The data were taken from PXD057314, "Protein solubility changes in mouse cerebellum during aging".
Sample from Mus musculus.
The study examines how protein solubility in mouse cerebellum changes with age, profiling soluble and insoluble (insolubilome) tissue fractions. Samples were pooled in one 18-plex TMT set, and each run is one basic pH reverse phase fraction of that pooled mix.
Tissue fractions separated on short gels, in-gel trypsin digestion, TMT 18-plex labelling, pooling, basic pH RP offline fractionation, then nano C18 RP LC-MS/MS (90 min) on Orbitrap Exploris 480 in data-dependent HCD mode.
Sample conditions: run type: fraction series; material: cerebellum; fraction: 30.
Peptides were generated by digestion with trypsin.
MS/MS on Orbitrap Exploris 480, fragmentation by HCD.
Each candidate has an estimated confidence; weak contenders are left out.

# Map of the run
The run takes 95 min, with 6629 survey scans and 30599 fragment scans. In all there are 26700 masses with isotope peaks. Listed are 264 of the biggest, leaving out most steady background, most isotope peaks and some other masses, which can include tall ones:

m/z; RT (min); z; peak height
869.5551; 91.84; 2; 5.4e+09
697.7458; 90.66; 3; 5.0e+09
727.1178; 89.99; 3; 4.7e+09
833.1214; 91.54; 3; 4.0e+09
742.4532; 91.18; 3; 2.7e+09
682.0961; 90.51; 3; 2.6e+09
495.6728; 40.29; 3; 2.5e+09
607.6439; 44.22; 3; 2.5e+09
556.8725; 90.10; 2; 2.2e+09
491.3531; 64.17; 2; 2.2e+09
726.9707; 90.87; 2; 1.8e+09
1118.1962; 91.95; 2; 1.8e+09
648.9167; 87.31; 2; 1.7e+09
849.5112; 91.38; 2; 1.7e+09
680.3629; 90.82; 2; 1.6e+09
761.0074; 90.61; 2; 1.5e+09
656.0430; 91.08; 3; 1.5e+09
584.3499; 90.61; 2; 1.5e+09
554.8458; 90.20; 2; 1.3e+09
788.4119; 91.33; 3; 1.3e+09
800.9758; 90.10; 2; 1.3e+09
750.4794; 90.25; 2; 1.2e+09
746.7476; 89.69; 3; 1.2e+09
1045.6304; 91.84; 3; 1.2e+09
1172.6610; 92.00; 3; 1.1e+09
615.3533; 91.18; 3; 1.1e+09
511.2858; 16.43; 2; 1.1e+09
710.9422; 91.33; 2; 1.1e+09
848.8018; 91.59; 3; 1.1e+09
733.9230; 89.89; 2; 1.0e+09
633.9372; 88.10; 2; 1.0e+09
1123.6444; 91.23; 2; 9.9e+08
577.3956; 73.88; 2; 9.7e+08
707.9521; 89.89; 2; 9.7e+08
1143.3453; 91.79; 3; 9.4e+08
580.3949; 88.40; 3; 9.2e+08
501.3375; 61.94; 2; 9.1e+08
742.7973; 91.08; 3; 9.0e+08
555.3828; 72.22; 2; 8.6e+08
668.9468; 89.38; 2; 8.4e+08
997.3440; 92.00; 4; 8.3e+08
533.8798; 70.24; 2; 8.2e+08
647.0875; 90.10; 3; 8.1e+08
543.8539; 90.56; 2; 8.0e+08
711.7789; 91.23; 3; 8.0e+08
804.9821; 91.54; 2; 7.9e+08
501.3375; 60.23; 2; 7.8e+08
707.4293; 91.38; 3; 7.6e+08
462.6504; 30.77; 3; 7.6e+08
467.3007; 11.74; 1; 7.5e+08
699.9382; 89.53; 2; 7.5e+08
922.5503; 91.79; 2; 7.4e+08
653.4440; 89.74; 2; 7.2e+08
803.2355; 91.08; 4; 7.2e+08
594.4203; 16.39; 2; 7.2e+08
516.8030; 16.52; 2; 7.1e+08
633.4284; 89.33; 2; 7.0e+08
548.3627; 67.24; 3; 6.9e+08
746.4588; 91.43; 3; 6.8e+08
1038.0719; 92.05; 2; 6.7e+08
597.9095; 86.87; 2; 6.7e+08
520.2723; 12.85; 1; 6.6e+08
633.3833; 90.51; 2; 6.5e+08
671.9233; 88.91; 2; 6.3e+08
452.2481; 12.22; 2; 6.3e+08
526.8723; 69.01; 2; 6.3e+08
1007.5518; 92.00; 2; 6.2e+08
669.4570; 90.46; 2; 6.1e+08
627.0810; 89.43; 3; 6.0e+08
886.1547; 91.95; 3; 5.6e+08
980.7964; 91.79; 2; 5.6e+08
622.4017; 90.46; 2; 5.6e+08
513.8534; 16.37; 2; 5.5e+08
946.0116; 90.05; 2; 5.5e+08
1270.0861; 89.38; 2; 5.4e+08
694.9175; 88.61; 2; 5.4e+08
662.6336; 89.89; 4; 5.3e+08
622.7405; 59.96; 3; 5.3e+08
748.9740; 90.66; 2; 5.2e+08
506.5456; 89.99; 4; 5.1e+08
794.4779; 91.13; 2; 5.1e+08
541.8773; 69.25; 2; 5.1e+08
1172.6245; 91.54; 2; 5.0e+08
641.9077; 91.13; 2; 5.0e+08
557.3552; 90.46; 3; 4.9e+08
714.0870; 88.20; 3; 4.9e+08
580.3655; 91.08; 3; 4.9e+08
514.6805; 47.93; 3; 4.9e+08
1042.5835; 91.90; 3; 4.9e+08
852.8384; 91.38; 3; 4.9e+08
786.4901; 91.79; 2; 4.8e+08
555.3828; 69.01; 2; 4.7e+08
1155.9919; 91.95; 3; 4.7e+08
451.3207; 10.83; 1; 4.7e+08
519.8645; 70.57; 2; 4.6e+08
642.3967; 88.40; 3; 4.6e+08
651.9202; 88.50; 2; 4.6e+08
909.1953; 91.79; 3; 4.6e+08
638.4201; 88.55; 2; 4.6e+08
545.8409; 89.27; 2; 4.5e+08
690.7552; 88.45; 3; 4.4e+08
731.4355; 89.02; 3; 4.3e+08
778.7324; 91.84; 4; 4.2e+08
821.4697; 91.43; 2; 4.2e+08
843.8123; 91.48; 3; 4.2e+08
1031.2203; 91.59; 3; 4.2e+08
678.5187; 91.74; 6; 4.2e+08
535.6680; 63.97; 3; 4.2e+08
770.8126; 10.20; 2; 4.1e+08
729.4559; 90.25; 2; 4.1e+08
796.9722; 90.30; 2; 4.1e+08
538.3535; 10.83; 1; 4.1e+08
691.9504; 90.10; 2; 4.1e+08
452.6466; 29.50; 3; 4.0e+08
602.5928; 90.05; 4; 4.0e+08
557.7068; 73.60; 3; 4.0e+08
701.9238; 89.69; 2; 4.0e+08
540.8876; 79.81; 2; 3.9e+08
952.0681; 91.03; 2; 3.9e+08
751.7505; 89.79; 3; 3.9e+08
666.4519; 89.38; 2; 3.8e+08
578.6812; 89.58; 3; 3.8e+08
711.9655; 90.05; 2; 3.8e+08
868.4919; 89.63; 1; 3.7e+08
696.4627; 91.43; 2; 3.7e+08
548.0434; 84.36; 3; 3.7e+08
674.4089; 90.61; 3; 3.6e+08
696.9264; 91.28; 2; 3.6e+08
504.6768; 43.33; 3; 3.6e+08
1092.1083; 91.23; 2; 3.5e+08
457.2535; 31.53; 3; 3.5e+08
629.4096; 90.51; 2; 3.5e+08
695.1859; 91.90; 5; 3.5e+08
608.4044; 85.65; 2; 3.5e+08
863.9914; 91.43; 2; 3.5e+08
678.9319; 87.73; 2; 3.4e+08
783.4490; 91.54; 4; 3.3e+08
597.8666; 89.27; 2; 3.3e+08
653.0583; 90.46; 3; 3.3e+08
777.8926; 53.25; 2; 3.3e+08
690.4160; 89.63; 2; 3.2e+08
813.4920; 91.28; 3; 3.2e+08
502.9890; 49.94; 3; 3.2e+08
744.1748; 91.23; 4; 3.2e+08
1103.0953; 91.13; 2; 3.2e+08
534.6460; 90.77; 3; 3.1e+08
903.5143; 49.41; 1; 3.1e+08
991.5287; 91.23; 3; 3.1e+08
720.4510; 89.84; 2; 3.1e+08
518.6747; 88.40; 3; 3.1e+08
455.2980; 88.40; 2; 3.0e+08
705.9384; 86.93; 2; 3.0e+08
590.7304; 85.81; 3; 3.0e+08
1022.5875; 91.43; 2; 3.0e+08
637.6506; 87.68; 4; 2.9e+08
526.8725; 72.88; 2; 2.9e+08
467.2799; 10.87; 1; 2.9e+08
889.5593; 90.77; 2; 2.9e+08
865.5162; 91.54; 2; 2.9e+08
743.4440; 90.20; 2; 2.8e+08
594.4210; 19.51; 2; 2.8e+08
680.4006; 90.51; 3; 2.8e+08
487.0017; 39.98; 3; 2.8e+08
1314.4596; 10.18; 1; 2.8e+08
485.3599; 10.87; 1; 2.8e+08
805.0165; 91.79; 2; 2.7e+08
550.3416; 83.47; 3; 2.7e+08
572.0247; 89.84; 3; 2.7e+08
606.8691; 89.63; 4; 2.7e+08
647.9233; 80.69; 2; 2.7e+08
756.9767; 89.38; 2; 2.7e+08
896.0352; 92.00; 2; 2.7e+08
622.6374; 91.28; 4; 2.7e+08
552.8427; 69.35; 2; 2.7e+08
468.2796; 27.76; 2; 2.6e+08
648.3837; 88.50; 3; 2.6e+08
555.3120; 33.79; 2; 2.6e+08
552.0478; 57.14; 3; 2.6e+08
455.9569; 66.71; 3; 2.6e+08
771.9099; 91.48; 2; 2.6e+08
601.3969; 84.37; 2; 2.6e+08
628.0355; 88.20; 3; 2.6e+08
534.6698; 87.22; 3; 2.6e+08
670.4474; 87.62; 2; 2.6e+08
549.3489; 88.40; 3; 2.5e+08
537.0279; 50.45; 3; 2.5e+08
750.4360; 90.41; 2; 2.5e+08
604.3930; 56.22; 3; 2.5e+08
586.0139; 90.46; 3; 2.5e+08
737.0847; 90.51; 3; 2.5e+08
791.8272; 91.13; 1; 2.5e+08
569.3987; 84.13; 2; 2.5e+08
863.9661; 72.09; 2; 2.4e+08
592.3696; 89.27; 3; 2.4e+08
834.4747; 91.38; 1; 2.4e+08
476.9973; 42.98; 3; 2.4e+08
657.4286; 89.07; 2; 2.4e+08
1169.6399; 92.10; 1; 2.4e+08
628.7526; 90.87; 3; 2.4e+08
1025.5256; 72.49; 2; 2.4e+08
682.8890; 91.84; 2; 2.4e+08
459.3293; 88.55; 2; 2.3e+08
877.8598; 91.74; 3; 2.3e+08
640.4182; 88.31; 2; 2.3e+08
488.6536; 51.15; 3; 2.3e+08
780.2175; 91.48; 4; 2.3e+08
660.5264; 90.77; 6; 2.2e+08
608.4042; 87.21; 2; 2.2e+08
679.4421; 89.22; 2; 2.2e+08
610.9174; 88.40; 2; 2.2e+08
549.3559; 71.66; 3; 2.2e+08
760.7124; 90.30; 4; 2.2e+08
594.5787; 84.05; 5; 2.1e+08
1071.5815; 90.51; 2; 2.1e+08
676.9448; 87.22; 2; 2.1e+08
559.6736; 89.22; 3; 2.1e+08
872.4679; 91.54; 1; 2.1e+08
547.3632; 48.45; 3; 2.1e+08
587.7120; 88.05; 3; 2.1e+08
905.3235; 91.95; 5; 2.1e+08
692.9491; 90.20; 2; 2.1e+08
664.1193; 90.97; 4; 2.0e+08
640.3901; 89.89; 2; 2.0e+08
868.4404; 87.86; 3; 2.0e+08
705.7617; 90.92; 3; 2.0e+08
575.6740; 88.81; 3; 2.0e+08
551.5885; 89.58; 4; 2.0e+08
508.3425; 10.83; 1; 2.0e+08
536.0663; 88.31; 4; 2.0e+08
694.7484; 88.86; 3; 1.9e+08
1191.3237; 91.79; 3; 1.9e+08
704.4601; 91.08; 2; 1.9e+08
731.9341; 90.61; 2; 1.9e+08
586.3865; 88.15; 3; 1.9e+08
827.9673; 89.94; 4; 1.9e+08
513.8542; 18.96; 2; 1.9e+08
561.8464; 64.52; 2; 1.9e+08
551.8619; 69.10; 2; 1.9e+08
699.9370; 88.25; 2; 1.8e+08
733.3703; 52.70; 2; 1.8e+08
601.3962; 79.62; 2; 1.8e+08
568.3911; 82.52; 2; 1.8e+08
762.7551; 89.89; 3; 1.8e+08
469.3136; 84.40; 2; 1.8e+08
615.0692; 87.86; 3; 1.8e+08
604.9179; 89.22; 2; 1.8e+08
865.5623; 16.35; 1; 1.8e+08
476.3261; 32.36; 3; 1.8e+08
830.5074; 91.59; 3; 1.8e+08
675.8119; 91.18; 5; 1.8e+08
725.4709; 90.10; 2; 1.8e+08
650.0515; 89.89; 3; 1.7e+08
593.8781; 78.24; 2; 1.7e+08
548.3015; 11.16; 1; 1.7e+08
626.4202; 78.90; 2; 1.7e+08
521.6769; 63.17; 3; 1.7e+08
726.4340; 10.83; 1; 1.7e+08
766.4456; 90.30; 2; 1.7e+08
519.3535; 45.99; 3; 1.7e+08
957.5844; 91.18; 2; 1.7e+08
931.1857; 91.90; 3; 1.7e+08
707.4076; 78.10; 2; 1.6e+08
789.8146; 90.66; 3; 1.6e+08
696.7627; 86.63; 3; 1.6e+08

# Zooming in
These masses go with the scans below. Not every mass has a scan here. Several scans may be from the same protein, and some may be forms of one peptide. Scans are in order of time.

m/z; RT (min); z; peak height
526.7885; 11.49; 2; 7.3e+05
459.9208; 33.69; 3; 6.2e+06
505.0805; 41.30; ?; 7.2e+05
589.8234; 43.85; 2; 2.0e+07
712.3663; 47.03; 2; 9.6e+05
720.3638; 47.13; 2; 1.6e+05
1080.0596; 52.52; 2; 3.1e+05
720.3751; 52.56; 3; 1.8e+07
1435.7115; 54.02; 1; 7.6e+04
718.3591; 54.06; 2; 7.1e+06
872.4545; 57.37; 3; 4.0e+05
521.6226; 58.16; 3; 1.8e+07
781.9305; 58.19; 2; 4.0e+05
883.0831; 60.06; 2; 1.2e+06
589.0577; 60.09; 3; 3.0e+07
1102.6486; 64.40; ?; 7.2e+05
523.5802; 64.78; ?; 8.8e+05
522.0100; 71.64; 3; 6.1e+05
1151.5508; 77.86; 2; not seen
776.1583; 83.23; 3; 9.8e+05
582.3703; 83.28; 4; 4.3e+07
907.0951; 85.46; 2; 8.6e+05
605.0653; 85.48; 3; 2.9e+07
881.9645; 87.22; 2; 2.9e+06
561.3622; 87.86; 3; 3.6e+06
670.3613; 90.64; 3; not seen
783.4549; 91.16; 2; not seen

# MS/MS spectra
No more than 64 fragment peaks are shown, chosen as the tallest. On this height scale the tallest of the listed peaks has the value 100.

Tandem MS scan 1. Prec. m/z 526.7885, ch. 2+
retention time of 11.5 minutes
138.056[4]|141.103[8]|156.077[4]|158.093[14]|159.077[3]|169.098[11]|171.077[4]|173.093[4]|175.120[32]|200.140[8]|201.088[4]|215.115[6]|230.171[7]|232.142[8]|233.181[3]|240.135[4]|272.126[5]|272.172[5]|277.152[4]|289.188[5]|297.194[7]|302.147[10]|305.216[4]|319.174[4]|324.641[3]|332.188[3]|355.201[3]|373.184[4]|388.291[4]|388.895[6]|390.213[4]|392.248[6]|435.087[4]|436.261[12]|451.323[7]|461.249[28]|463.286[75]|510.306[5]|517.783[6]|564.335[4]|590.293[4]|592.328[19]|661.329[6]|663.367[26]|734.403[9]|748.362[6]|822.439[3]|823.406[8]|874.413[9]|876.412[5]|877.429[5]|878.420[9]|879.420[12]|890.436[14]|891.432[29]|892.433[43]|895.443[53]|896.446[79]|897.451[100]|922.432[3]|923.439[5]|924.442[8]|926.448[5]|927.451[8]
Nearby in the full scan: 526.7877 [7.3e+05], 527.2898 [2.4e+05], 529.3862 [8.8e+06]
Likeliest peptide: [TMTpro]-SAEAASGR
Confidence: 0.99
Source protein: MAP7 domain-containing protein 2 (Map7d2, A2AG50)
What each peak is: 175.12 -> y1, 232.14 -> y2, 319.17 -> y3, 390.21 -> y4, 461.25 -> y5, 590.29 -> y6, 661.33 -> y7, 392.25 -> b1, 463.29 -> b2, 592.33 -> b3, 663.37 -> b4, 734.40 -> b5, 158.09 -> y1-NH3, 215.12 -> y2-NH3, 302.15 -> y3-NH3, 373.18 -> y4-NH3, 564.34 -> a3, 517.78 -> prec-H2O^2, 272.13 -> internal-AEA, 305.22 -> tag ion

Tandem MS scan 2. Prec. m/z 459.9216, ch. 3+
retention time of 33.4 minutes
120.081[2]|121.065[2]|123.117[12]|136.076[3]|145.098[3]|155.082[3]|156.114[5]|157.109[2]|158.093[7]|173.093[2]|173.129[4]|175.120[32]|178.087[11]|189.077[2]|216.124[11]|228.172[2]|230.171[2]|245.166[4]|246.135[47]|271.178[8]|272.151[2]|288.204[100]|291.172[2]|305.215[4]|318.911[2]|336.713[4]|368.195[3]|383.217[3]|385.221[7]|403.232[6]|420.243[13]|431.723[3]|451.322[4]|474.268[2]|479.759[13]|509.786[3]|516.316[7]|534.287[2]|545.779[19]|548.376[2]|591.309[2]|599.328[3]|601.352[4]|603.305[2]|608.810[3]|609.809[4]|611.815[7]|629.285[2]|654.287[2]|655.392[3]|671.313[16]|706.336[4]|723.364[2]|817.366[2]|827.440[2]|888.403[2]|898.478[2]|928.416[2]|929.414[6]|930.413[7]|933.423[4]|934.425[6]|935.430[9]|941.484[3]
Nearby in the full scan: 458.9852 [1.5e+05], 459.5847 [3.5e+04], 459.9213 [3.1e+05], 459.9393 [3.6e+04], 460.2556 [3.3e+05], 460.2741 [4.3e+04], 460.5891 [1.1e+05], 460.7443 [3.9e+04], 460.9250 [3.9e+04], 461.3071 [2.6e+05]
Likeliest peptide: [TMTpro]-DNGDRIDLR
Confidence: 0.99
Source protein: DNA-directed RNA polymerase II subunit RPB1 (Polr2a, P08775)
What each peak is: 175.12 -> y1, 288.20 -> y2, 403.23 -> y3, 516.32 -> y4, 336.71 -> y5^2, 479.76 -> y8^2, 420.24 -> b1, 534.29 -> b2, 591.31 -> b3, 706.34 -> b4, 431.72 -> b5^2, 545.78 -> b7^2, 157.11 -> y1-H2O, 158.09 -> y1-NH3, 271.18 -> y2-NH3, 385.22 -> y3-H2O, 655.39 -> y5-NH3, 827.44 -> y7-NH3, 941.48 -> y8-NH3, 305.22 -> tag ion

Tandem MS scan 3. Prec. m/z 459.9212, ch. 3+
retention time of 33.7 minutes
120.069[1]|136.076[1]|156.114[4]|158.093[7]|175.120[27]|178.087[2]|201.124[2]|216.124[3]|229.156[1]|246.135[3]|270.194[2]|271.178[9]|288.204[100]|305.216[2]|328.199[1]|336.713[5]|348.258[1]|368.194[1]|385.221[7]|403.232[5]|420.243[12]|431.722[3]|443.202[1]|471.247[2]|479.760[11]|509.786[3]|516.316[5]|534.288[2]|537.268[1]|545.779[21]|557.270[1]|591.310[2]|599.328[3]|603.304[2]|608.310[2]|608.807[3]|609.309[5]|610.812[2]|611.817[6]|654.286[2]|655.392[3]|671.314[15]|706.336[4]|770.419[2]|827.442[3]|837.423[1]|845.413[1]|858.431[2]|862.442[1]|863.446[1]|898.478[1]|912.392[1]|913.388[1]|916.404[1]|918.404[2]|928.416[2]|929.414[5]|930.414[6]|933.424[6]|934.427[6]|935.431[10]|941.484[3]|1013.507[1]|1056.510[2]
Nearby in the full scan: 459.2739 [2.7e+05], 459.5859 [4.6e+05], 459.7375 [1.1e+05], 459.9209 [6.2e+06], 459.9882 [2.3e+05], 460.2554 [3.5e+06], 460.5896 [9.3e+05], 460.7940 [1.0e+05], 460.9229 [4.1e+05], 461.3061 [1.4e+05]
The same precursor as scan 2 and at about the same time. Shared peaks include that scan's b5^2, b7^2, y1, y2, y3, y4, y5^2 and y8^2.
Likeliest peptide: [TMTpro]-DNGDRIDLR
Confidence: 0.99
Source protein: DNA-directed RNA polymerase II subunit RPB1 (Polr2a, P08775)
What each peak is: 175.12 -> y1, 288.20 -> y2, 403.23 -> y3, 516.32 -> y4, 336.71 -> y5^2, 479.76 -> y8^2, 420.24 -> b1, 534.29 -> b2, 591.31 -> b3, 706.34 -> b4, 862.44 -> b5, 431.72 -> b5^2, 545.78 -> b7^2, 158.09 -> y1-NH3, 270.19 -> y2-H2O, 271.18 -> y2-NH3, 385.22 -> y3-H2O, 655.39 -> y5-NH3, 328.20 -> y5-NH3^2, 770.42 -> y6-NH3, 827.44 -> y7-NH3, 941.48 -> y8-NH3, 471.25 -> y8-NH3^2, 845.41 -> b5-NH3, 537.27 -> b7-NH3^2, 443.20 -> internal-NGDR, 305.22 -> tag ion

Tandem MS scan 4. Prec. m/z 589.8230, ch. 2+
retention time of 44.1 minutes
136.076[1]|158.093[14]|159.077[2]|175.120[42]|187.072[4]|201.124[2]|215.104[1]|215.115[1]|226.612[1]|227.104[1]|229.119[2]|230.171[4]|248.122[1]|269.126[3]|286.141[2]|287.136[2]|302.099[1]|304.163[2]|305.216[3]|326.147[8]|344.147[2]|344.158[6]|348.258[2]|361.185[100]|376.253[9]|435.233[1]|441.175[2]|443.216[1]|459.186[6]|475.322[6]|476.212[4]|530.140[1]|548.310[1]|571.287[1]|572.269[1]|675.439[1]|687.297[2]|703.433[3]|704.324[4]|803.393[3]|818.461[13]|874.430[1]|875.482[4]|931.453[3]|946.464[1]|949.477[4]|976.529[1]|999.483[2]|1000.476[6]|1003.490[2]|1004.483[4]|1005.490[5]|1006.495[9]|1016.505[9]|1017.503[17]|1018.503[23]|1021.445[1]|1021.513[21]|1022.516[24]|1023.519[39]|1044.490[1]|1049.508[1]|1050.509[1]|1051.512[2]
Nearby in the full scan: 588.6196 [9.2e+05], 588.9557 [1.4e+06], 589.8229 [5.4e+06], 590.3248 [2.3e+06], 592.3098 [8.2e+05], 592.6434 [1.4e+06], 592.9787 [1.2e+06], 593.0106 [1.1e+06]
Likeliest peptide: [TMTpro]-AVDIDGER
Confidence: 0.99
Source protein: Ras-related protein Rab-33B (Rab33b, O35963)
What each peak is: 175.12 -> y1, 304.16 -> y2, 361.19 -> y3, 476.21 -> y4, 704.32 -> y6, 803.39 -> y7, 376.25 -> b1, 475.32 -> b2, 703.43 -> b4, 818.46 -> b5, 875.48 -> b6, 158.09 -> y1-NH3, 287.14 -> y2-NH3, 344.16 -> y3-NH3, 459.19 -> y4-NH3, 571.29 -> y5-H2O, 572.27 -> y5-NH3, 687.30 -> y6-NH3, 348.26 -> a1, 675.44 -> a4, 159.08 -> internal-GE-CO, 187.07 -> internal-GE, 201.12 -> internal-DI-CO, 215.10 -> internal-VD, 229.12 -> internal-DI, 286.14 -> internal-IDG, 302.10 -> internal-DGE, 344.15 -> internal-DID, 443.22 -> internal-VDID, 305.22 -> tag ion

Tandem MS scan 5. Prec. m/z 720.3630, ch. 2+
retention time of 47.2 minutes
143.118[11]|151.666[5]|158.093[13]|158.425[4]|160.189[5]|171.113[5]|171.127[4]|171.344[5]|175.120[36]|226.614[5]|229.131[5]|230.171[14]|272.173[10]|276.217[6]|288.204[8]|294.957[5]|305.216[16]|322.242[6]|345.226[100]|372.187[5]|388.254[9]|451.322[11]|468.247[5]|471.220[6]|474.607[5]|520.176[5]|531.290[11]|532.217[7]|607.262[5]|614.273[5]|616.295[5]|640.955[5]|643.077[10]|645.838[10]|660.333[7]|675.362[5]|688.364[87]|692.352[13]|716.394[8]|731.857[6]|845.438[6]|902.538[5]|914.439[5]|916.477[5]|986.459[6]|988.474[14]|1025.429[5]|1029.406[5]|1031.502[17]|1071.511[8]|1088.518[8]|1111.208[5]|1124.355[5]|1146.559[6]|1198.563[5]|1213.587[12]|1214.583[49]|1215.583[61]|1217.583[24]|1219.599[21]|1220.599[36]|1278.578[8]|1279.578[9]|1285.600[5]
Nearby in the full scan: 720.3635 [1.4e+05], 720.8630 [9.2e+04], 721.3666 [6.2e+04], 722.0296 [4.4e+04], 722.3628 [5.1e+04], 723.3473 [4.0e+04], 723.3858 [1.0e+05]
Likeliest peptide: [TMTpro]-M[Oxidation]AQEEADGIR
Confidence: 0.99
Source protein: Sorting nexin-33 (Snx33, Q4VAA7)
What each peak is: 175.12 -> y1, 288.20 -> y2, 345.23 -> y3, 531.29 -> y5, 660.33 -> y6, 988.47 -> y9, 158.09 -> y1-NH3, 716.39 -> b4-CH4SO, 845.44 -> b5-CH4SO, 916.48 -> b6-CH4SO, 1031.50 -> b7-CH4SO, 1088.52 -> b8-CH4SO, 688.36 -> prec-CH4SO^2, 305.22 -> tag ion

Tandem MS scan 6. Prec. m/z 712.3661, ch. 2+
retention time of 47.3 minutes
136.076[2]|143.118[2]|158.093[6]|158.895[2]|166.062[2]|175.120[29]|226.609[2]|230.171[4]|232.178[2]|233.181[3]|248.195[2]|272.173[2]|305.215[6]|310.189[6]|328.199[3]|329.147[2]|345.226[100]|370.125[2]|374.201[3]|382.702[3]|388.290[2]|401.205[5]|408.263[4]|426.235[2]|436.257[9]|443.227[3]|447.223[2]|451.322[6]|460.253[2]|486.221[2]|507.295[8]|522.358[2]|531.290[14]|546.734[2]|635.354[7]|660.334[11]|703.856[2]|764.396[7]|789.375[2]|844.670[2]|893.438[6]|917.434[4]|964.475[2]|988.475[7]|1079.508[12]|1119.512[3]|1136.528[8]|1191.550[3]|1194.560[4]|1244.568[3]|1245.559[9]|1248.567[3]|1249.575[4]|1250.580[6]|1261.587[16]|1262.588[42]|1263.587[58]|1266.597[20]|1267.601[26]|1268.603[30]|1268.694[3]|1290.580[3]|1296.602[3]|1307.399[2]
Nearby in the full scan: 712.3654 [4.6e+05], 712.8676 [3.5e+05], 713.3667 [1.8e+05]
Against scan 5, this peptide measures about 15.99 Da lighter. Recurring here: scan 5's y1, y3, y5, y6 and y9.
Likeliest peptide: [TMTpro]-MAQEEADGIR
Confidence: 0.99
Source protein: Sorting nexin-33 (Snx33, Q4VAA7)
What each peak is: 175.12 -> y1, 345.23 -> y3, 460.25 -> y4, 531.29 -> y5, 660.33 -> y6, 789.38 -> y7, 917.43 -> y8, 988.48 -> y9, 436.26 -> b1, 507.30 -> b2, 635.35 -> b3, 764.40 -> b4, 893.44 -> b5, 964.48 -> b6, 1079.51 -> b7, 1136.53 -> b8, 158.09 -> y1-NH3, 328.20 -> y3-NH3, 443.23 -> y4-NH3, 408.26 -> a1, 703.86 -> prec-NH3^2, 329.15 -> internal-AQE, 305.22 -> tag ion

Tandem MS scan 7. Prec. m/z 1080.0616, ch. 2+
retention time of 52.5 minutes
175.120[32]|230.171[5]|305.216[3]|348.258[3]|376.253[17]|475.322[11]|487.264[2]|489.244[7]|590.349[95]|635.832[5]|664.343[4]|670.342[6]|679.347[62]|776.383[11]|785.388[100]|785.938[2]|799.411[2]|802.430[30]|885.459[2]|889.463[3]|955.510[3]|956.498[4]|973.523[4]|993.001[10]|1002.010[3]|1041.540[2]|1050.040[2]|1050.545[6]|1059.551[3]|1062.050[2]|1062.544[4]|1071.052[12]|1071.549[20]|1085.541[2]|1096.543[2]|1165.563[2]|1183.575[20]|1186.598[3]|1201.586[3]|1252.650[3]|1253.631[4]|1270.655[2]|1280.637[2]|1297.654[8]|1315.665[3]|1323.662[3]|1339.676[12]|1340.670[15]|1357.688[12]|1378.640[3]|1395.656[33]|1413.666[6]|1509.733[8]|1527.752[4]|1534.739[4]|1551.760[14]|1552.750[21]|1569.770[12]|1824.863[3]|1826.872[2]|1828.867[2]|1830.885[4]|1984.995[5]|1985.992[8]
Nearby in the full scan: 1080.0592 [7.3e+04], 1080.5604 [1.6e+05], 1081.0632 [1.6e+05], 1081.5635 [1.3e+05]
Likeliest peptide: [TMTpro]-AVDPDSPAEASGLRAQDR
Confidence: 0.90
Source protein: Na(+)/H(+) exchange regulatory cofactor NHE-RF1 (Nherf1, P70441)
What each peak is: 175.12 -> y1, 489.24 -> y4, 973.52 -> y9, 487.26 -> y9^2, 1270.66 -> y12, 635.83 -> y12^2, 1357.69 -> y13, 679.35 -> y13^2, 1569.77 -> y15, 785.39 -> y15^2, 376.25 -> b1, 475.32 -> b2, 590.35 -> b3, 802.43 -> b5, 889.46 -> b6, 1186.60 -> b9, 1985.00 -> b17, 993.00 -> b17^2, 885.46 -> y8-NH3, 955.51 -> y9-H2O, 956.50 -> y9-NH3, 1085.54 -> y10-NH3, 1252.65 -> y12-H2O, 1253.63 -> y12-NH3, 1339.68 -> y13-H2O, 1340.67 -> y13-NH3, 670.34 -> y13-H2O^2, 1551.76 -> y15-H2O, 1552.75 -> y15-NH3, 776.38 -> y15-H2O^2, 348.26 -> a1, 1071.05 -> prec-H2O^2, 1071.55 -> prec-NH3^2, 305.22 -> tag ion, 1985.99 -> b17 isotope

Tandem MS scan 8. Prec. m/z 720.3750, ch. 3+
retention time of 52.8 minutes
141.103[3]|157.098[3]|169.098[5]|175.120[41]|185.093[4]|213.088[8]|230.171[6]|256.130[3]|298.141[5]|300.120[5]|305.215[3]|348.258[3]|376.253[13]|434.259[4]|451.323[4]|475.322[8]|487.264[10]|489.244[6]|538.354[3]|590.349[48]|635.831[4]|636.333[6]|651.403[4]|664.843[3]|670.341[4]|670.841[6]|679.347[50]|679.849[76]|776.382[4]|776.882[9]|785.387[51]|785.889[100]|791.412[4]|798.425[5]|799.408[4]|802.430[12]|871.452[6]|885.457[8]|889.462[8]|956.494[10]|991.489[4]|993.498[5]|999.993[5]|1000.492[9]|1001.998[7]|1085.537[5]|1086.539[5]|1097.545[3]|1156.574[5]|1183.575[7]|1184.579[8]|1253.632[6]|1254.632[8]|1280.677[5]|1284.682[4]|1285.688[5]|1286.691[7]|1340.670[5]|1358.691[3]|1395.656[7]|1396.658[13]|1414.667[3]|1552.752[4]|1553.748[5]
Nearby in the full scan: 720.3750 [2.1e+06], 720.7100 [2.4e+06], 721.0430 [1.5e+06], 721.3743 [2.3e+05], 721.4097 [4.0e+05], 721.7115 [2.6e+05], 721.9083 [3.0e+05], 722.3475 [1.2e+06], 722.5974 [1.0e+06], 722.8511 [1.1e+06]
The same neutral mass as scan 7, at another charge and at about the same time. The peaks in common include that scan's b5, b6, y1, y4, y9^2, y12^2, y13^2 and y15^2.
Likeliest peptide: [TMTpro]-AVDPDSPAEASGLRAQDR
Confidence: 0.99
Source protein: Na(+)/H(+) exchange regulatory cofactor NHE-RF1 (Nherf1, P70441)
What each peak is: 175.12 -> y1, 489.24 -> y4, 487.26 -> y9^2, 635.83 -> y12^2, 679.35 -> y13^2, 785.39 -> y15^2, 376.25 -> b1, 475.32 -> b2, 590.35 -> b3, 802.43 -> b5, 889.46 -> b6, 871.45 -> b15^2, 798.43 -> y7-NH3, 885.46 -> y8-NH3, 956.49 -> y9-NH3, 1085.54 -> y10-NH3, 1156.57 -> y11-NH3, 1253.63 -> y12-NH3, 1340.67 -> y13-NH3, 670.34 -> y13-H2O^2, 1552.75 -> y15-NH3, 776.38 -> y15-H2O^2, 348.26 -> a1, 141.10 -> internal-PA-CO, 157.10 -> internal-SP-CO, 169.10 -> internal-PA, 185.09 -> internal-SP, 213.09 -> internal-DP, 256.13 -> internal-SPA, 298.14 -> internal-PAE, 300.12 -> internal-PDS, 305.22 -> tag ion, 636.33 -> y12^2 isotope, 670.84 -> y13-H2O^2 isotope, 679.85 -> y13^2 isotope, 1086.54 -> y10-NH3 isotope, 1254.63 -> y12-NH3 isotope, 1553.75 -> y15-NH3 isotope

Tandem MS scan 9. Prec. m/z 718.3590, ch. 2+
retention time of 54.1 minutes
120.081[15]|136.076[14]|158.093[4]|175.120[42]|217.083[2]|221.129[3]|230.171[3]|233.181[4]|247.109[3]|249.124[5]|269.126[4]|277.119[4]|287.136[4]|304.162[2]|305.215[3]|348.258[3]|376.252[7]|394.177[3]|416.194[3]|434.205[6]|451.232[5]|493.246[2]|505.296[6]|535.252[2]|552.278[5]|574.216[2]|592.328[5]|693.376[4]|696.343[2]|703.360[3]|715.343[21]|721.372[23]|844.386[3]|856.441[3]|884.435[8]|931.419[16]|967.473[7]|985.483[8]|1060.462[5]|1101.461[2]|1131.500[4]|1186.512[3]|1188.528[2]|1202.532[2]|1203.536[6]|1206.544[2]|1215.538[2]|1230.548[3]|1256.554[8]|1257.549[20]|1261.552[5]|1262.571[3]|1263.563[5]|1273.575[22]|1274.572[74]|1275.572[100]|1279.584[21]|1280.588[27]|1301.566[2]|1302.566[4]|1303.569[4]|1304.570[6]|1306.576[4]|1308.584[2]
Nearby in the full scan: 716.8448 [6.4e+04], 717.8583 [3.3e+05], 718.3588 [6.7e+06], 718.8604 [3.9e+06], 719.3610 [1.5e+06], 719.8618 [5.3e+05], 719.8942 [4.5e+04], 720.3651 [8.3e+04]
Likeliest peptide: [TMTpro]-AESEYTFER
Confidence: 0.99
Source protein: FERM, ARHGEF and pleckstrin domain-containing protein 1 (Farp1, F8VPU2)
What each peak is: 175.12 -> y1, 304.16 -> y2, 451.23 -> y3, 552.28 -> y4, 715.34 -> y5, 844.39 -> y6, 931.42 -> y7, 1060.46 -> y8, 376.25 -> b1, 505.30 -> b2, 592.33 -> b3, 721.37 -> b4, 884.44 -> b5, 985.48 -> b6, 158.09 -> y1-NH3, 287.14 -> y2-NH3, 434.21 -> y3-NH3, 535.25 -> y4-NH3, 703.36 -> b4-H2O, 967.47 -> b6-H2O, 348.26 -> a1, 693.38 -> a4, 856.44 -> a5, 120.08 -> immonium F, 136.08 -> immonium Y, 305.22 -> tag ion

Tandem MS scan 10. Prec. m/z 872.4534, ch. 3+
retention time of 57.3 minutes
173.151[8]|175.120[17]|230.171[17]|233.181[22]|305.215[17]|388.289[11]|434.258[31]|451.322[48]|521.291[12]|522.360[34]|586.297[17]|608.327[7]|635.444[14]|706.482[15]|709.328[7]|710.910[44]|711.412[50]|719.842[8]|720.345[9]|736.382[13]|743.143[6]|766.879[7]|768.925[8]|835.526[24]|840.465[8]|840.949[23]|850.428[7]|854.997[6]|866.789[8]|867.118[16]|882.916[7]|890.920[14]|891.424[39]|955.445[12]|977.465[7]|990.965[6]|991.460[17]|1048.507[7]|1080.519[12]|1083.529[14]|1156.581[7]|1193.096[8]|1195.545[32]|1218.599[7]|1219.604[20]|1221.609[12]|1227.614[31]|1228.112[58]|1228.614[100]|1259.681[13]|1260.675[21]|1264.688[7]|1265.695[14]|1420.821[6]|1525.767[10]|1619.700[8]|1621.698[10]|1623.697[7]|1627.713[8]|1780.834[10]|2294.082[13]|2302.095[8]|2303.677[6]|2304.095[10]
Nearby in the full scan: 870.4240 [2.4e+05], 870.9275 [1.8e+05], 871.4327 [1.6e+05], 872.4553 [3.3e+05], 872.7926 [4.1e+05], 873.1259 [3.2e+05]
Likeliest peptide: [TMTpro]-ESSQNTEDSRLNDEAIAK[TMTpro]
Confidence: 0.99
Source protein: Replication factor C subunit 1 (Rfc1, P35601)
What each peak is: 451.32 -> y1, 522.36 -> y2, 635.44 -> y3, 706.48 -> y4, 835.53 -> y5, 1420.82 -> y10, 710.91 -> y10^2, 434.26 -> b1, 521.29 -> b2, 608.33 -> b3, 736.38 -> b4, 850.43 -> b5, 1080.52 -> b7, 1195.55 -> b8, 719.84 -> b10^2, 1780.83 -> b13, 890.92 -> b13^2, 955.45 -> b14^2, 990.97 -> b15^2, 866.79 -> prec-NH3^3, 305.22 -> tag ion, 711.41 -> y10^2 isotope, 720.35 -> b10^2 isotope, 867.12 -> prec-NH3^3 isotope

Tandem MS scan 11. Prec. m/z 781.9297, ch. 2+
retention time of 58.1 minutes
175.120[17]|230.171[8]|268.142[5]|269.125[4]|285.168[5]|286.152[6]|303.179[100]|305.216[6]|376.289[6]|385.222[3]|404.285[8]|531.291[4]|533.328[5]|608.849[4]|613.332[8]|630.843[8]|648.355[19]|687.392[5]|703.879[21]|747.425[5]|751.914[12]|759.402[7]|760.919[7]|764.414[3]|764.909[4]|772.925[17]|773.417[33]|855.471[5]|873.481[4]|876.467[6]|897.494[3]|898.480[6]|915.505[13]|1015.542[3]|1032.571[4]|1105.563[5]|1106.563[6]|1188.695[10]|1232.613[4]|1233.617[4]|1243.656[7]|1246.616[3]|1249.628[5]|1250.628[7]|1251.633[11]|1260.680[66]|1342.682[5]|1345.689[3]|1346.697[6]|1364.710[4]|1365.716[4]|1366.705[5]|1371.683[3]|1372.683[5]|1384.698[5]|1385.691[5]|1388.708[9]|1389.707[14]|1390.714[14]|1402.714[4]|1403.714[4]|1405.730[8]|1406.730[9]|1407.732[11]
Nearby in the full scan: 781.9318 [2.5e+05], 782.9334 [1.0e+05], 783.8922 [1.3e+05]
Likeliest peptide: [TMTpro]-VEDVERLDQR
Confidence: 0.99
Source protein: Glycogen phosphorylase, muscle form (Pygm, Q9WUB3)
What each peak is: 175.12 -> y1, 303.18 -> y2, 531.29 -> y4, 687.39 -> y5, 915.51 -> y7, 404.29 -> b1, 533.33 -> b2, 648.36 -> b3, 747.43 -> b4, 876.47 -> b5, 1032.57 -> b6, 1260.68 -> b8, 630.84 -> b8^2, 285.17 -> y2-H2O, 286.15 -> y2-NH3, 897.49 -> y7-H2O, 898.48 -> y7-NH3, 1015.54 -> b6-NH3, 1243.66 -> b8-NH3, 376.29 -> a1, 772.93 -> prec-H2O^2, 773.42 -> prec-NH3^2, 385.22 -> internal-VER, 305.22 -> tag ion

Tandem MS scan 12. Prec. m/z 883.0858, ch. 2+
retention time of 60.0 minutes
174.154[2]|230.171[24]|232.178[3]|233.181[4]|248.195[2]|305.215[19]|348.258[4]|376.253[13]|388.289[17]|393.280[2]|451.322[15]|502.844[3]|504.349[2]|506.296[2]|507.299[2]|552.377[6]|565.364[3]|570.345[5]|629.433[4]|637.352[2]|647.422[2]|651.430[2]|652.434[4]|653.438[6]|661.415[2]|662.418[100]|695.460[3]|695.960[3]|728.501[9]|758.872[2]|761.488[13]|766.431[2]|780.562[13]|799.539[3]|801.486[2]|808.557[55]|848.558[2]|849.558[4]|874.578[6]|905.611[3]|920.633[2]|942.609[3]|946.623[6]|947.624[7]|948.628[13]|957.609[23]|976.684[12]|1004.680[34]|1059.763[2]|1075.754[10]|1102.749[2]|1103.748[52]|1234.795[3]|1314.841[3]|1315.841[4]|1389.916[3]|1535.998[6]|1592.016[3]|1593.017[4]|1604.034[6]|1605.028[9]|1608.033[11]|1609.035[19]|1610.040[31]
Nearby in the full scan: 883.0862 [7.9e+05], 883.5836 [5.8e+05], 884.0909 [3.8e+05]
Likeliest peptide: [TMTpro]-AK[TMTpro]PVVPNK[TMTpro]
Confidence: 0.99
Source protein: MAP7 domain-containing protein 2 (Map7d2, A2AG50)
What each peak is: 451.32 -> y1, 565.36 -> y2, 662.42 -> y3, 761.49 -> y4, 957.61 -> y6, 1389.92 -> y7, 695.46 -> y7^2, 376.25 -> b1, 808.56 -> b2, 905.61 -> b3, 1004.68 -> b4, 502.84 -> b4^2, 1103.75 -> b5, 552.38 -> b5^2, 1314.84 -> b7, 348.26 -> a1, 780.56 -> a2, 976.68 -> a4, 1075.75 -> a5, 874.58 -> prec-NH3^2, 629.43 -> internal-K[TMTpro]PV, 728.50 -> internal-K[TMTpro]PVV, 305.22 -> tag ion, 695.96 -> y7^2 isotope, 1315.84 -> b7 isotope

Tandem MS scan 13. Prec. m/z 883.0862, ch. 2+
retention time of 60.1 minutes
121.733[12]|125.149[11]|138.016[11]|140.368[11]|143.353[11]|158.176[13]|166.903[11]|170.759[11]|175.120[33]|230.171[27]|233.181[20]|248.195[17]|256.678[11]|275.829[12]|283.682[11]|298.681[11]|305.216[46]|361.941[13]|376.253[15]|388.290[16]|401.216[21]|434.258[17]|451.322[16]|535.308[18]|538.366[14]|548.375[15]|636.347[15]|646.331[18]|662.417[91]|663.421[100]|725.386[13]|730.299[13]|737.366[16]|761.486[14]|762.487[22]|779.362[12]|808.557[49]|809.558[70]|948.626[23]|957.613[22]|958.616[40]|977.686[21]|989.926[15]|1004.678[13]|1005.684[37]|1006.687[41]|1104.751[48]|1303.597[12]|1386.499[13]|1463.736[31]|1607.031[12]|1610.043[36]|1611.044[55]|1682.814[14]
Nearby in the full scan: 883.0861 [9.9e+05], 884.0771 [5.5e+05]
Same precursor as scan 12 and at about the same time. The peaks in common include scan 12's b1, b2, b4, y1, y3, y4 and y6.
Likeliest peptide: [TMTpro]-AK[TMTpro]PVVPNK[TMTpro]
Confidence: 0.95
Source protein: MAP7 domain-containing protein 2 (Map7d2, A2AG50)
What each peak is: 451.32 -> y1, 662.42 -> y3, 761.49 -> y4, 957.61 -> y6, 376.25 -> b1, 808.56 -> b2, 1004.68 -> b4, 305.22 -> tag ion

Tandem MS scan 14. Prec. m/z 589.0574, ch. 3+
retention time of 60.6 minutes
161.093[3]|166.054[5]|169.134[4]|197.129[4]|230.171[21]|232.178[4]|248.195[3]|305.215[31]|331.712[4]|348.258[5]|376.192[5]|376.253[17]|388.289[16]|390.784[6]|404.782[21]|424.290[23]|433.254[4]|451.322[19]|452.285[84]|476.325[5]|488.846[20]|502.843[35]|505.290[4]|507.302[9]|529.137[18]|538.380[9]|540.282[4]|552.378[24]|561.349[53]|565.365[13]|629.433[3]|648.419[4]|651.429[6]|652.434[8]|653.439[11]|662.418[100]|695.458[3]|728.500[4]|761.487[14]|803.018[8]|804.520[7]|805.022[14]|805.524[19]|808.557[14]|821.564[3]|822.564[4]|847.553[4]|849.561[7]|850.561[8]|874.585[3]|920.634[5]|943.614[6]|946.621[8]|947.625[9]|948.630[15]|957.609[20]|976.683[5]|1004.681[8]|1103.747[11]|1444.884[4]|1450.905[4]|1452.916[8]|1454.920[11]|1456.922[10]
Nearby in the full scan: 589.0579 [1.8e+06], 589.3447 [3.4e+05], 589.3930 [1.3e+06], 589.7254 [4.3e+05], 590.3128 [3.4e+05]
The same neutral mass as scan 12, in a different charge state. Recurring here: scan 12's b5, b5^2, y1, y2, y3, y4, y6 and y7^2.
Likeliest peptide: [TMTpro]-AK[TMTpro]PVVPNK[TMTpro]
Confidence: 0.99
Source protein: MAP7 domain-containing protein 2 (Map7d2, A2AG50)
What each peak is: 451.32 -> y1, 565.37 -> y2, 662.42 -> y3, 331.71 -> y3^2, 761.49 -> y4, 957.61 -> y6, 695.46 -> y7^2, 376.25 -> b1, 808.56 -> b2, 404.78 -> b2^2, 1004.68 -> b4, 502.84 -> b4^2, 1103.75 -> b5, 552.38 -> b5^2, 348.26 -> a1, 976.68 -> a4, 629.43 -> internal-K[TMTpro]PV, 728.50 -> internal-K[TMTpro]PVV, 305.22 -> tag ion

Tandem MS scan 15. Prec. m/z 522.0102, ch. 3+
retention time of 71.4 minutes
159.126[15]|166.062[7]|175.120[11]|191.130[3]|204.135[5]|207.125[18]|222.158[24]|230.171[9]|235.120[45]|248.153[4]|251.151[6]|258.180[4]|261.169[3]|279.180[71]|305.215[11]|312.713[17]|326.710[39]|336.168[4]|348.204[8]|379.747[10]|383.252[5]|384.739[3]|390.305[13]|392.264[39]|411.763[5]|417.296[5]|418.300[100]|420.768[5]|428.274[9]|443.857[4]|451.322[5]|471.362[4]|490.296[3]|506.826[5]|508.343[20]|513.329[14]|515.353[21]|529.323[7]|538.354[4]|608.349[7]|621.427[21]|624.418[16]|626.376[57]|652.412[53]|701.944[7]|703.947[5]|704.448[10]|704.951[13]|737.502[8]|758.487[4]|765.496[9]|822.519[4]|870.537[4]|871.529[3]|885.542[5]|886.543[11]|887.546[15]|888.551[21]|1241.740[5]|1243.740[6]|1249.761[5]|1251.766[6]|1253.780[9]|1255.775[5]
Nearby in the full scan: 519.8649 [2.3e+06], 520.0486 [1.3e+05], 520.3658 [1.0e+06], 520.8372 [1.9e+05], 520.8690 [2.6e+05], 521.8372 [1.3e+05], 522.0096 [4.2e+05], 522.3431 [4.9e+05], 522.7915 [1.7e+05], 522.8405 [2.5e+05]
Likeliest peptide: [TMTpro]-K[TMTpro]ILLSPER
Confidence: 0.45
Source protein: DNA-directed RNA polymerase II subunit RPB1 (Polr2a, P08775), if the peptide is right
What each peak is: 175.12 -> y1, 417.30 -> b2-NH3^2, 305.22 -> tag ion

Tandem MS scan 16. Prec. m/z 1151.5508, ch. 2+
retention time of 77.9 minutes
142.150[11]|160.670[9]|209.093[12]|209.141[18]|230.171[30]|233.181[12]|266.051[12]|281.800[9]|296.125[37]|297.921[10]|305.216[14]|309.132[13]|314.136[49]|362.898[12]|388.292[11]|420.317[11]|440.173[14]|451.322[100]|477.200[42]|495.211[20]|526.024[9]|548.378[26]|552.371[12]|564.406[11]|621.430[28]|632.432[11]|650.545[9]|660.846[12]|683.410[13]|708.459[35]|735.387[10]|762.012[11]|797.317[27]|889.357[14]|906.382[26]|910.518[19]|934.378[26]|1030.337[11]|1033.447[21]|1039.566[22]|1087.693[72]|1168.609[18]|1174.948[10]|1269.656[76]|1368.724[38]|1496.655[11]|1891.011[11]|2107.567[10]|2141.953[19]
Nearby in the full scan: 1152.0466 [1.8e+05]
Likeliest peptide: [Acetyl]-TTSYMNGHVTEESDSGIK[TMTpro]
Confidence: 0.99
Source protein: Protein PALS1 (Pals1, Q9JLB2)
What each peak is: 451.32 -> y1, 564.41 -> y2, 621.43 -> y3, 708.46 -> y4, 910.52 -> y6, 1039.57 -> y7, 1168.61 -> y8, 1269.66 -> y9, 1368.72 -> y10, 495.21 -> b4, 797.32 -> b7, 934.38 -> b8, 1033.45 -> b9, 314.14 -> b3-H2O, 477.20 -> b4-H2O, 906.38 -> a8, 309.13 -> internal-NGH, 440.17 -> internal-MNGH, 305.22 -> tag ion

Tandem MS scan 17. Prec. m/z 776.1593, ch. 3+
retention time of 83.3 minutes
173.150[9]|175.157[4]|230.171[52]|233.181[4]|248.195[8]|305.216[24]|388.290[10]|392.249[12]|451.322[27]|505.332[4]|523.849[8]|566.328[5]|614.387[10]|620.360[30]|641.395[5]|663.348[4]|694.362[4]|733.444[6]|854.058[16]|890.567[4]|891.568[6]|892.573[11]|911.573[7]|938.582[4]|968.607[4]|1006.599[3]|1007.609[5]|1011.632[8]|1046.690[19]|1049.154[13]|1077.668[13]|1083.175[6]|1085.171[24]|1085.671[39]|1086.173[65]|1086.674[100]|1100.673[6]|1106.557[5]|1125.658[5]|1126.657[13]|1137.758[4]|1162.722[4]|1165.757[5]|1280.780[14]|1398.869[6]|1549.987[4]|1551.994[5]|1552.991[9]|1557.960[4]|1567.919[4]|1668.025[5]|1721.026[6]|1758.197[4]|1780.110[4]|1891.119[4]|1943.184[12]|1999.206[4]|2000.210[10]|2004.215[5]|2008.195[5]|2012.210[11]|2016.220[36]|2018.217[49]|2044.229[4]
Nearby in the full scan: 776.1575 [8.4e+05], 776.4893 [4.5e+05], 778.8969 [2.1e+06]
Likeliest peptide: [TMTpro]-SIDLK[TMTpro]DK[TMTpro]YK[TMTpro]
Confidence: 0.99
Source protein: 60 kDa heat shock protein, mitochondrial (Hspd1, P63038)
What each peak is: 451.32 -> y1, 614.39 -> y2, 1046.69 -> y3, 523.85 -> y3^2, 854.06 -> y6^2, 911.57 -> y7^2, 392.25 -> b1, 505.33 -> b2, 620.36 -> b3, 733.44 -> b4, 1165.76 -> b5, 1280.78 -> b6, 938.58 -> b8^2, 1137.76 -> a5, 305.22 -> tag ion

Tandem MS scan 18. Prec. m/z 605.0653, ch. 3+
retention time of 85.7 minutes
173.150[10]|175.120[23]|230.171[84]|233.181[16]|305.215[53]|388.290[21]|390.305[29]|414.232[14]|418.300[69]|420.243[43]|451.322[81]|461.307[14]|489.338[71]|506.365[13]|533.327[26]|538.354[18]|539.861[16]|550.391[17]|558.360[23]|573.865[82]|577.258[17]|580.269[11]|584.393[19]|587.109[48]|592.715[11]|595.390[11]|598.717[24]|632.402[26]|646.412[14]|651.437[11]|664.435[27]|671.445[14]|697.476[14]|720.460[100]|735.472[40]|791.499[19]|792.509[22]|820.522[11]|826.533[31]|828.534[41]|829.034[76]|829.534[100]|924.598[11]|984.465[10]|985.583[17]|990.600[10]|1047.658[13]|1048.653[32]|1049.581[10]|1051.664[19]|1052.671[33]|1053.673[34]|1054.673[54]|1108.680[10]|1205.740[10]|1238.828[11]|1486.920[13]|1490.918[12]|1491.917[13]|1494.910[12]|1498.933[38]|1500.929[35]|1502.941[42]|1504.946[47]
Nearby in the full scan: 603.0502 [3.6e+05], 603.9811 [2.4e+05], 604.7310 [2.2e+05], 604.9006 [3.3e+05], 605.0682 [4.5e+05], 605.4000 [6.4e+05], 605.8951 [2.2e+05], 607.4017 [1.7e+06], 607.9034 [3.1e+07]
Likeliest peptide: [TMTpro]-DLLK[TMTpro]ANVK[TMTpro]
Confidence: 0.99
Source protein: Malate dehydrogenase, cytoplasmic (Mdh1, P14152)
What each peak is: 451.32 -> y1, 550.39 -> y2, 664.44 -> y3, 735.47 -> y4, 584.39 -> y5^2, 697.48 -> y7^2, 420.24 -> b1, 533.33 -> b2, 646.41 -> b3, 539.86 -> b4^2, 632.40 -> b6^2, 305.22 -> tag ion

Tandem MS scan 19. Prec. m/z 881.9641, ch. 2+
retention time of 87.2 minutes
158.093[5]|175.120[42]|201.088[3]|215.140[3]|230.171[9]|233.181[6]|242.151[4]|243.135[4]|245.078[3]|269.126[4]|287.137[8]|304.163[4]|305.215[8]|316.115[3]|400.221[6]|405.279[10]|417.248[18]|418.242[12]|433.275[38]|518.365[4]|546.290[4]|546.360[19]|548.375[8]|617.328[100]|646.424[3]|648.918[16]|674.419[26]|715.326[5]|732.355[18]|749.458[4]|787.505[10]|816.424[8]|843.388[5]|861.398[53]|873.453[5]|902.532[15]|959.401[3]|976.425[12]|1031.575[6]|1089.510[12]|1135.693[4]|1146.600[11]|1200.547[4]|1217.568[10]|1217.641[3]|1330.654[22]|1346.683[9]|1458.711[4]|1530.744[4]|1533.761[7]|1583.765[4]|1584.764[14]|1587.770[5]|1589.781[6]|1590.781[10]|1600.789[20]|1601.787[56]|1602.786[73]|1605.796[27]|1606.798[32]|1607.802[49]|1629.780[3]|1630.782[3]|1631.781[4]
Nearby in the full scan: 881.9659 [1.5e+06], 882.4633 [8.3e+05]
Likeliest peptide: [TMTpro]-QLQLDEDAELER
Confidence: 0.99
Source protein: Replication factor C subunit 1 (Rfc1, P35601)
What each peak is: 175.12 -> y1, 304.16 -> y2, 417.25 -> y3, 546.29 -> y4, 617.33 -> y5, 732.36 -> y6, 861.40 -> y7, 976.43 -> y8, 1089.51 -> y9, 1217.57 -> y10, 1330.65 -> y11, 433.28 -> b1, 546.36 -> b2, 674.42 -> b3, 787.51 -> b4, 902.53 -> b5, 1031.58 -> b6, 1146.60 -> b7, 1217.64 -> b8, 1346.68 -> b9, 158.09 -> y1-NH3, 287.14 -> y2-NH3, 400.22 -> y3-NH3, 715.33 -> y6-NH3, 843.39 -> y7-H2O, 959.40 -> y8-NH3, 1200.55 -> y10-NH3, 405.28 -> a1, 518.37 -> a2, 646.42 -> a3, 873.45 -> prec-NH3^2, 201.09 -> internal-AE, 215.14 -> internal-EL-CO, 242.15 -> internal-LQ, 243.14 -> internal-EL, 245.08 -> internal-DE, 316.12 -> internal-EDA, 305.22 -> tag ion

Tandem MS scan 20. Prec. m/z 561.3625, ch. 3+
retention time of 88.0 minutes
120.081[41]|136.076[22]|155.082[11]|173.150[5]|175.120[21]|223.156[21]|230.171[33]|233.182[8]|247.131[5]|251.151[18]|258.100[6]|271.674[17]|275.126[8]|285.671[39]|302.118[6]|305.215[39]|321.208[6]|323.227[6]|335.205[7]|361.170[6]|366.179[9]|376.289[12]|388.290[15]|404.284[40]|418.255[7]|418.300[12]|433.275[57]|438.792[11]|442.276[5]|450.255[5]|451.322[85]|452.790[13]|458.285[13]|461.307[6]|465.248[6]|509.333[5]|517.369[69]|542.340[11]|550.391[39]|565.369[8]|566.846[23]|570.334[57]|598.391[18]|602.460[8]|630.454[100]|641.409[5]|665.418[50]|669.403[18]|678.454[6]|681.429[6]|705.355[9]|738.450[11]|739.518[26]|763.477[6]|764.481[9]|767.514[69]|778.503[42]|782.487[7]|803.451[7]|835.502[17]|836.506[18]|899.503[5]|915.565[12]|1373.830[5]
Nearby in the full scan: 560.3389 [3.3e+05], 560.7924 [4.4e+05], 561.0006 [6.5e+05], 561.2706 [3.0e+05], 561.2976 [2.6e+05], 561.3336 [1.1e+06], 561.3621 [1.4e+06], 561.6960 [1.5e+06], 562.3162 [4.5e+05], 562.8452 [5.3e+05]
Likeliest peptide: [TMTpro]-VLLHHLDVK[TMTpro]
Confidence: 0.99
Source protein: Neural cell adhesion molecule L1 (L1cam, P11627)
What each peak is: 451.32 -> y1, 550.39 -> y2, 665.42 -> y3, 778.50 -> y4, 915.57 -> y5, 458.29 -> y5^2, 404.28 -> b1, 517.37 -> b2, 630.45 -> b3, 767.51 -> b4, 452.79 -> b5^2, 509.33 -> b6^2, 566.85 -> b7^2, 376.29 -> a1, 602.46 -> a3, 739.52 -> a4, 223.16 -> internal-LH-CO, 247.13 -> internal-HH-CO, 251.15 -> internal-LH, 275.13 -> internal-HH, 366.18 -> internal-HLD, 465.25 -> internal-HLDV, 305.22 -> tag ion

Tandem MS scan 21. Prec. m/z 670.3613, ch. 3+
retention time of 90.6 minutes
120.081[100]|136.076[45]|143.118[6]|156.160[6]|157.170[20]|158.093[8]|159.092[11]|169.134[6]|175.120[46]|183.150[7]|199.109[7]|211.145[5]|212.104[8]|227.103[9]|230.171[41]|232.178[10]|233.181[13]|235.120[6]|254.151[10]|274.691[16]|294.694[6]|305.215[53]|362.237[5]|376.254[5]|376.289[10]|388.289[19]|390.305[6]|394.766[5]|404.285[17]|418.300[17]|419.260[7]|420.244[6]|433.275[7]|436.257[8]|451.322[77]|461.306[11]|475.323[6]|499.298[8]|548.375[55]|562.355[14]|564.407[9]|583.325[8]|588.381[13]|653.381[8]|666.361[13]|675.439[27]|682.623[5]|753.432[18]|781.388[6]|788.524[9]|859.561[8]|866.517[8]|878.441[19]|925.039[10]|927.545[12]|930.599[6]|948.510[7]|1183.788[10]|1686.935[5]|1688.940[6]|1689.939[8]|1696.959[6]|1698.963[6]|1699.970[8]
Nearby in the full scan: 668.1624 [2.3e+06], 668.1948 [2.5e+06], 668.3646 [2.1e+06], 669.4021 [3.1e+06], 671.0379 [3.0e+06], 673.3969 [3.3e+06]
Likeliest peptide: [TMTpro]-MFLGIQHPDSAVSFR
Confidence: 0.99
Source protein: Cytochrome P450 7B1 (Cyp7b1, Q60991)
What each peak is: 175.12 -> y1, 666.36 -> y6, 781.39 -> y7, 878.44 -> y8, 436.26 -> b1, 583.33 -> b2, 753.43 -> b4, 866.52 -> b5, 158.09 -> y1-NH3, 120.08 -> immonium F, 305.22 -> tag ion

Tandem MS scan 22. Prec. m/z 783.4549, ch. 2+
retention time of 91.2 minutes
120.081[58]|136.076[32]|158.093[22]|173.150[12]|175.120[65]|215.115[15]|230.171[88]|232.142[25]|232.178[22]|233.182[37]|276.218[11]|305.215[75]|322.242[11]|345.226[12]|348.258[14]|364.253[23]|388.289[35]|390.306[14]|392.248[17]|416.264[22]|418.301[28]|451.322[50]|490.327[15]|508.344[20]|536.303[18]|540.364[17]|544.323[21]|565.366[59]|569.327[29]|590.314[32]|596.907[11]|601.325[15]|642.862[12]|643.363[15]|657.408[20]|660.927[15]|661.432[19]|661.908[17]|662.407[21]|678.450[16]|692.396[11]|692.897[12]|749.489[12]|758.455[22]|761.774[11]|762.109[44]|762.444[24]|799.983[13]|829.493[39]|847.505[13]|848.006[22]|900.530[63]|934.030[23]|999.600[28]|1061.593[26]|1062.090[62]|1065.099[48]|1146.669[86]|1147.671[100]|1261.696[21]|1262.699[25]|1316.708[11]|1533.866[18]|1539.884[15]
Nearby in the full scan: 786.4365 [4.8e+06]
Likeliest peptide: [TMTpro]-DFVAATIQAIGR
Confidence: 0.99
Source protein: AP-3 complex subunit beta-2 (Ap3b2, Q9JME5)
What each peak is: 175.12 -> y1, 232.14 -> y2, 345.23 -> y3, 416.26 -> y4, 544.32 -> y5, 657.41 -> y6, 758.46 -> y7, 829.49 -> y8, 900.53 -> y9, 999.60 -> y10, 1146.67 -> y11, 158.09 -> y1-NH3, 215.12 -> y2-NH3, 392.25 -> a1, 120.08 -> immonium F, 305.22 -> tag ion, 1147.67 -> y11 isotope

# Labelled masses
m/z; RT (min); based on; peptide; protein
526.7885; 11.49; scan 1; [TMTpro]-SAEAASGR; Map7d2
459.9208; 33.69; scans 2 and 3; [TMTpro]-DNGDRIDLR; Polr2a
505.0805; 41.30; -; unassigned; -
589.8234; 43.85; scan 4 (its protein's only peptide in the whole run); [TMTpro]-AVDIDGER; Rab33b (rests on one peptide)
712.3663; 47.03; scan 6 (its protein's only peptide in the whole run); [TMTpro]-MAQEEADGIR; Snx33 (rests on one peptide)
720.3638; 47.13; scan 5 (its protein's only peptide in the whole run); [TMTpro]-M[Oxidation]AQEEADGIR; Snx33 (rests on one peptide)
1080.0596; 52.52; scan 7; [TMTpro]-AVDPDSPAEASGLRAQDR; Nherf1
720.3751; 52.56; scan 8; [TMTpro]-AVDPDSPAEASGLRAQDR; Nherf1
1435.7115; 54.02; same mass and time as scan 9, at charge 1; [TMTpro]-AESEYTFER; Farp1
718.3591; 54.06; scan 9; [TMTpro]-AESEYTFER; Farp1
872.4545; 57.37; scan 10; [TMTpro]-ESSQNTEDSRLNDEAIAK[TMTpro]; Rfc1
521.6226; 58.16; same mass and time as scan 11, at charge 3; [TMTpro]-VEDVERLDQR; Pygm
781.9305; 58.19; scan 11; [TMTpro]-VEDVERLDQR; Pygm
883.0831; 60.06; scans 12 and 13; [TMTpro]-AK[TMTpro]PVVPNK[TMTpro]; Map7d2
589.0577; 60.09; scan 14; [TMTpro]-AK[TMTpro]PVVPNK[TMTpro]; Map7d2
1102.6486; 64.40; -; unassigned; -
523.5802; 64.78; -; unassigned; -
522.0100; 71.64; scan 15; [TMTpro]-K[TMTpro]ILLSPER (only a guess); Polr2a, if the peptide is right
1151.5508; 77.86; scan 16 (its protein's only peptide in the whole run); [Acetyl]-TTSYMNGHVTEESDSGIK[TMTpro]; Pals1 (rests on one peptide)
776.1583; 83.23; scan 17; [TMTpro]-SIDLK[TMTpro]DK[TMTpro]YK[TMTpro]; Hspd1
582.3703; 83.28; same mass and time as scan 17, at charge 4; [TMTpro]-SIDLK[TMTpro]DK[TMTpro]YK[TMTpro]; Hspd1
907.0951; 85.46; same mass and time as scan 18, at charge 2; [TMTpro]-DLLK[TMTpro]ANVK[TMTpro]; Mdh1
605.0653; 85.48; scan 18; [TMTpro]-DLLK[TMTpro]ANVK[TMTpro]; Mdh1
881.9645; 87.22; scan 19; [TMTpro]-QLQLDEDAELER; Rfc1
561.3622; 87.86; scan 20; [TMTpro]-VLLHHLDVK[TMTpro]; L1cam
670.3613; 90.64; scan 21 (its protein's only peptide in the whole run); [TMTpro]-MFLGIQHPDSAVSFR; Cyp7b1 (rests on one peptide)
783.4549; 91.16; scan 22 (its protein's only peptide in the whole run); [TMTpro]-DFVAATIQAIGR; Ap3b2 (rests on one peptide)

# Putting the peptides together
- Scans 1, 12, 13 and 14: 2 peptides of MAP7 domain-containing protein 2 (Map7d2, A2AG50). These scans cover residues 49-56 and 628-635 of its 781 residues.
- Scans 10 and 19: 2 peptides of Replication factor C subunit 1 (Rfc1, P35601). These scans cover residues 187-216 of its 1131 residues.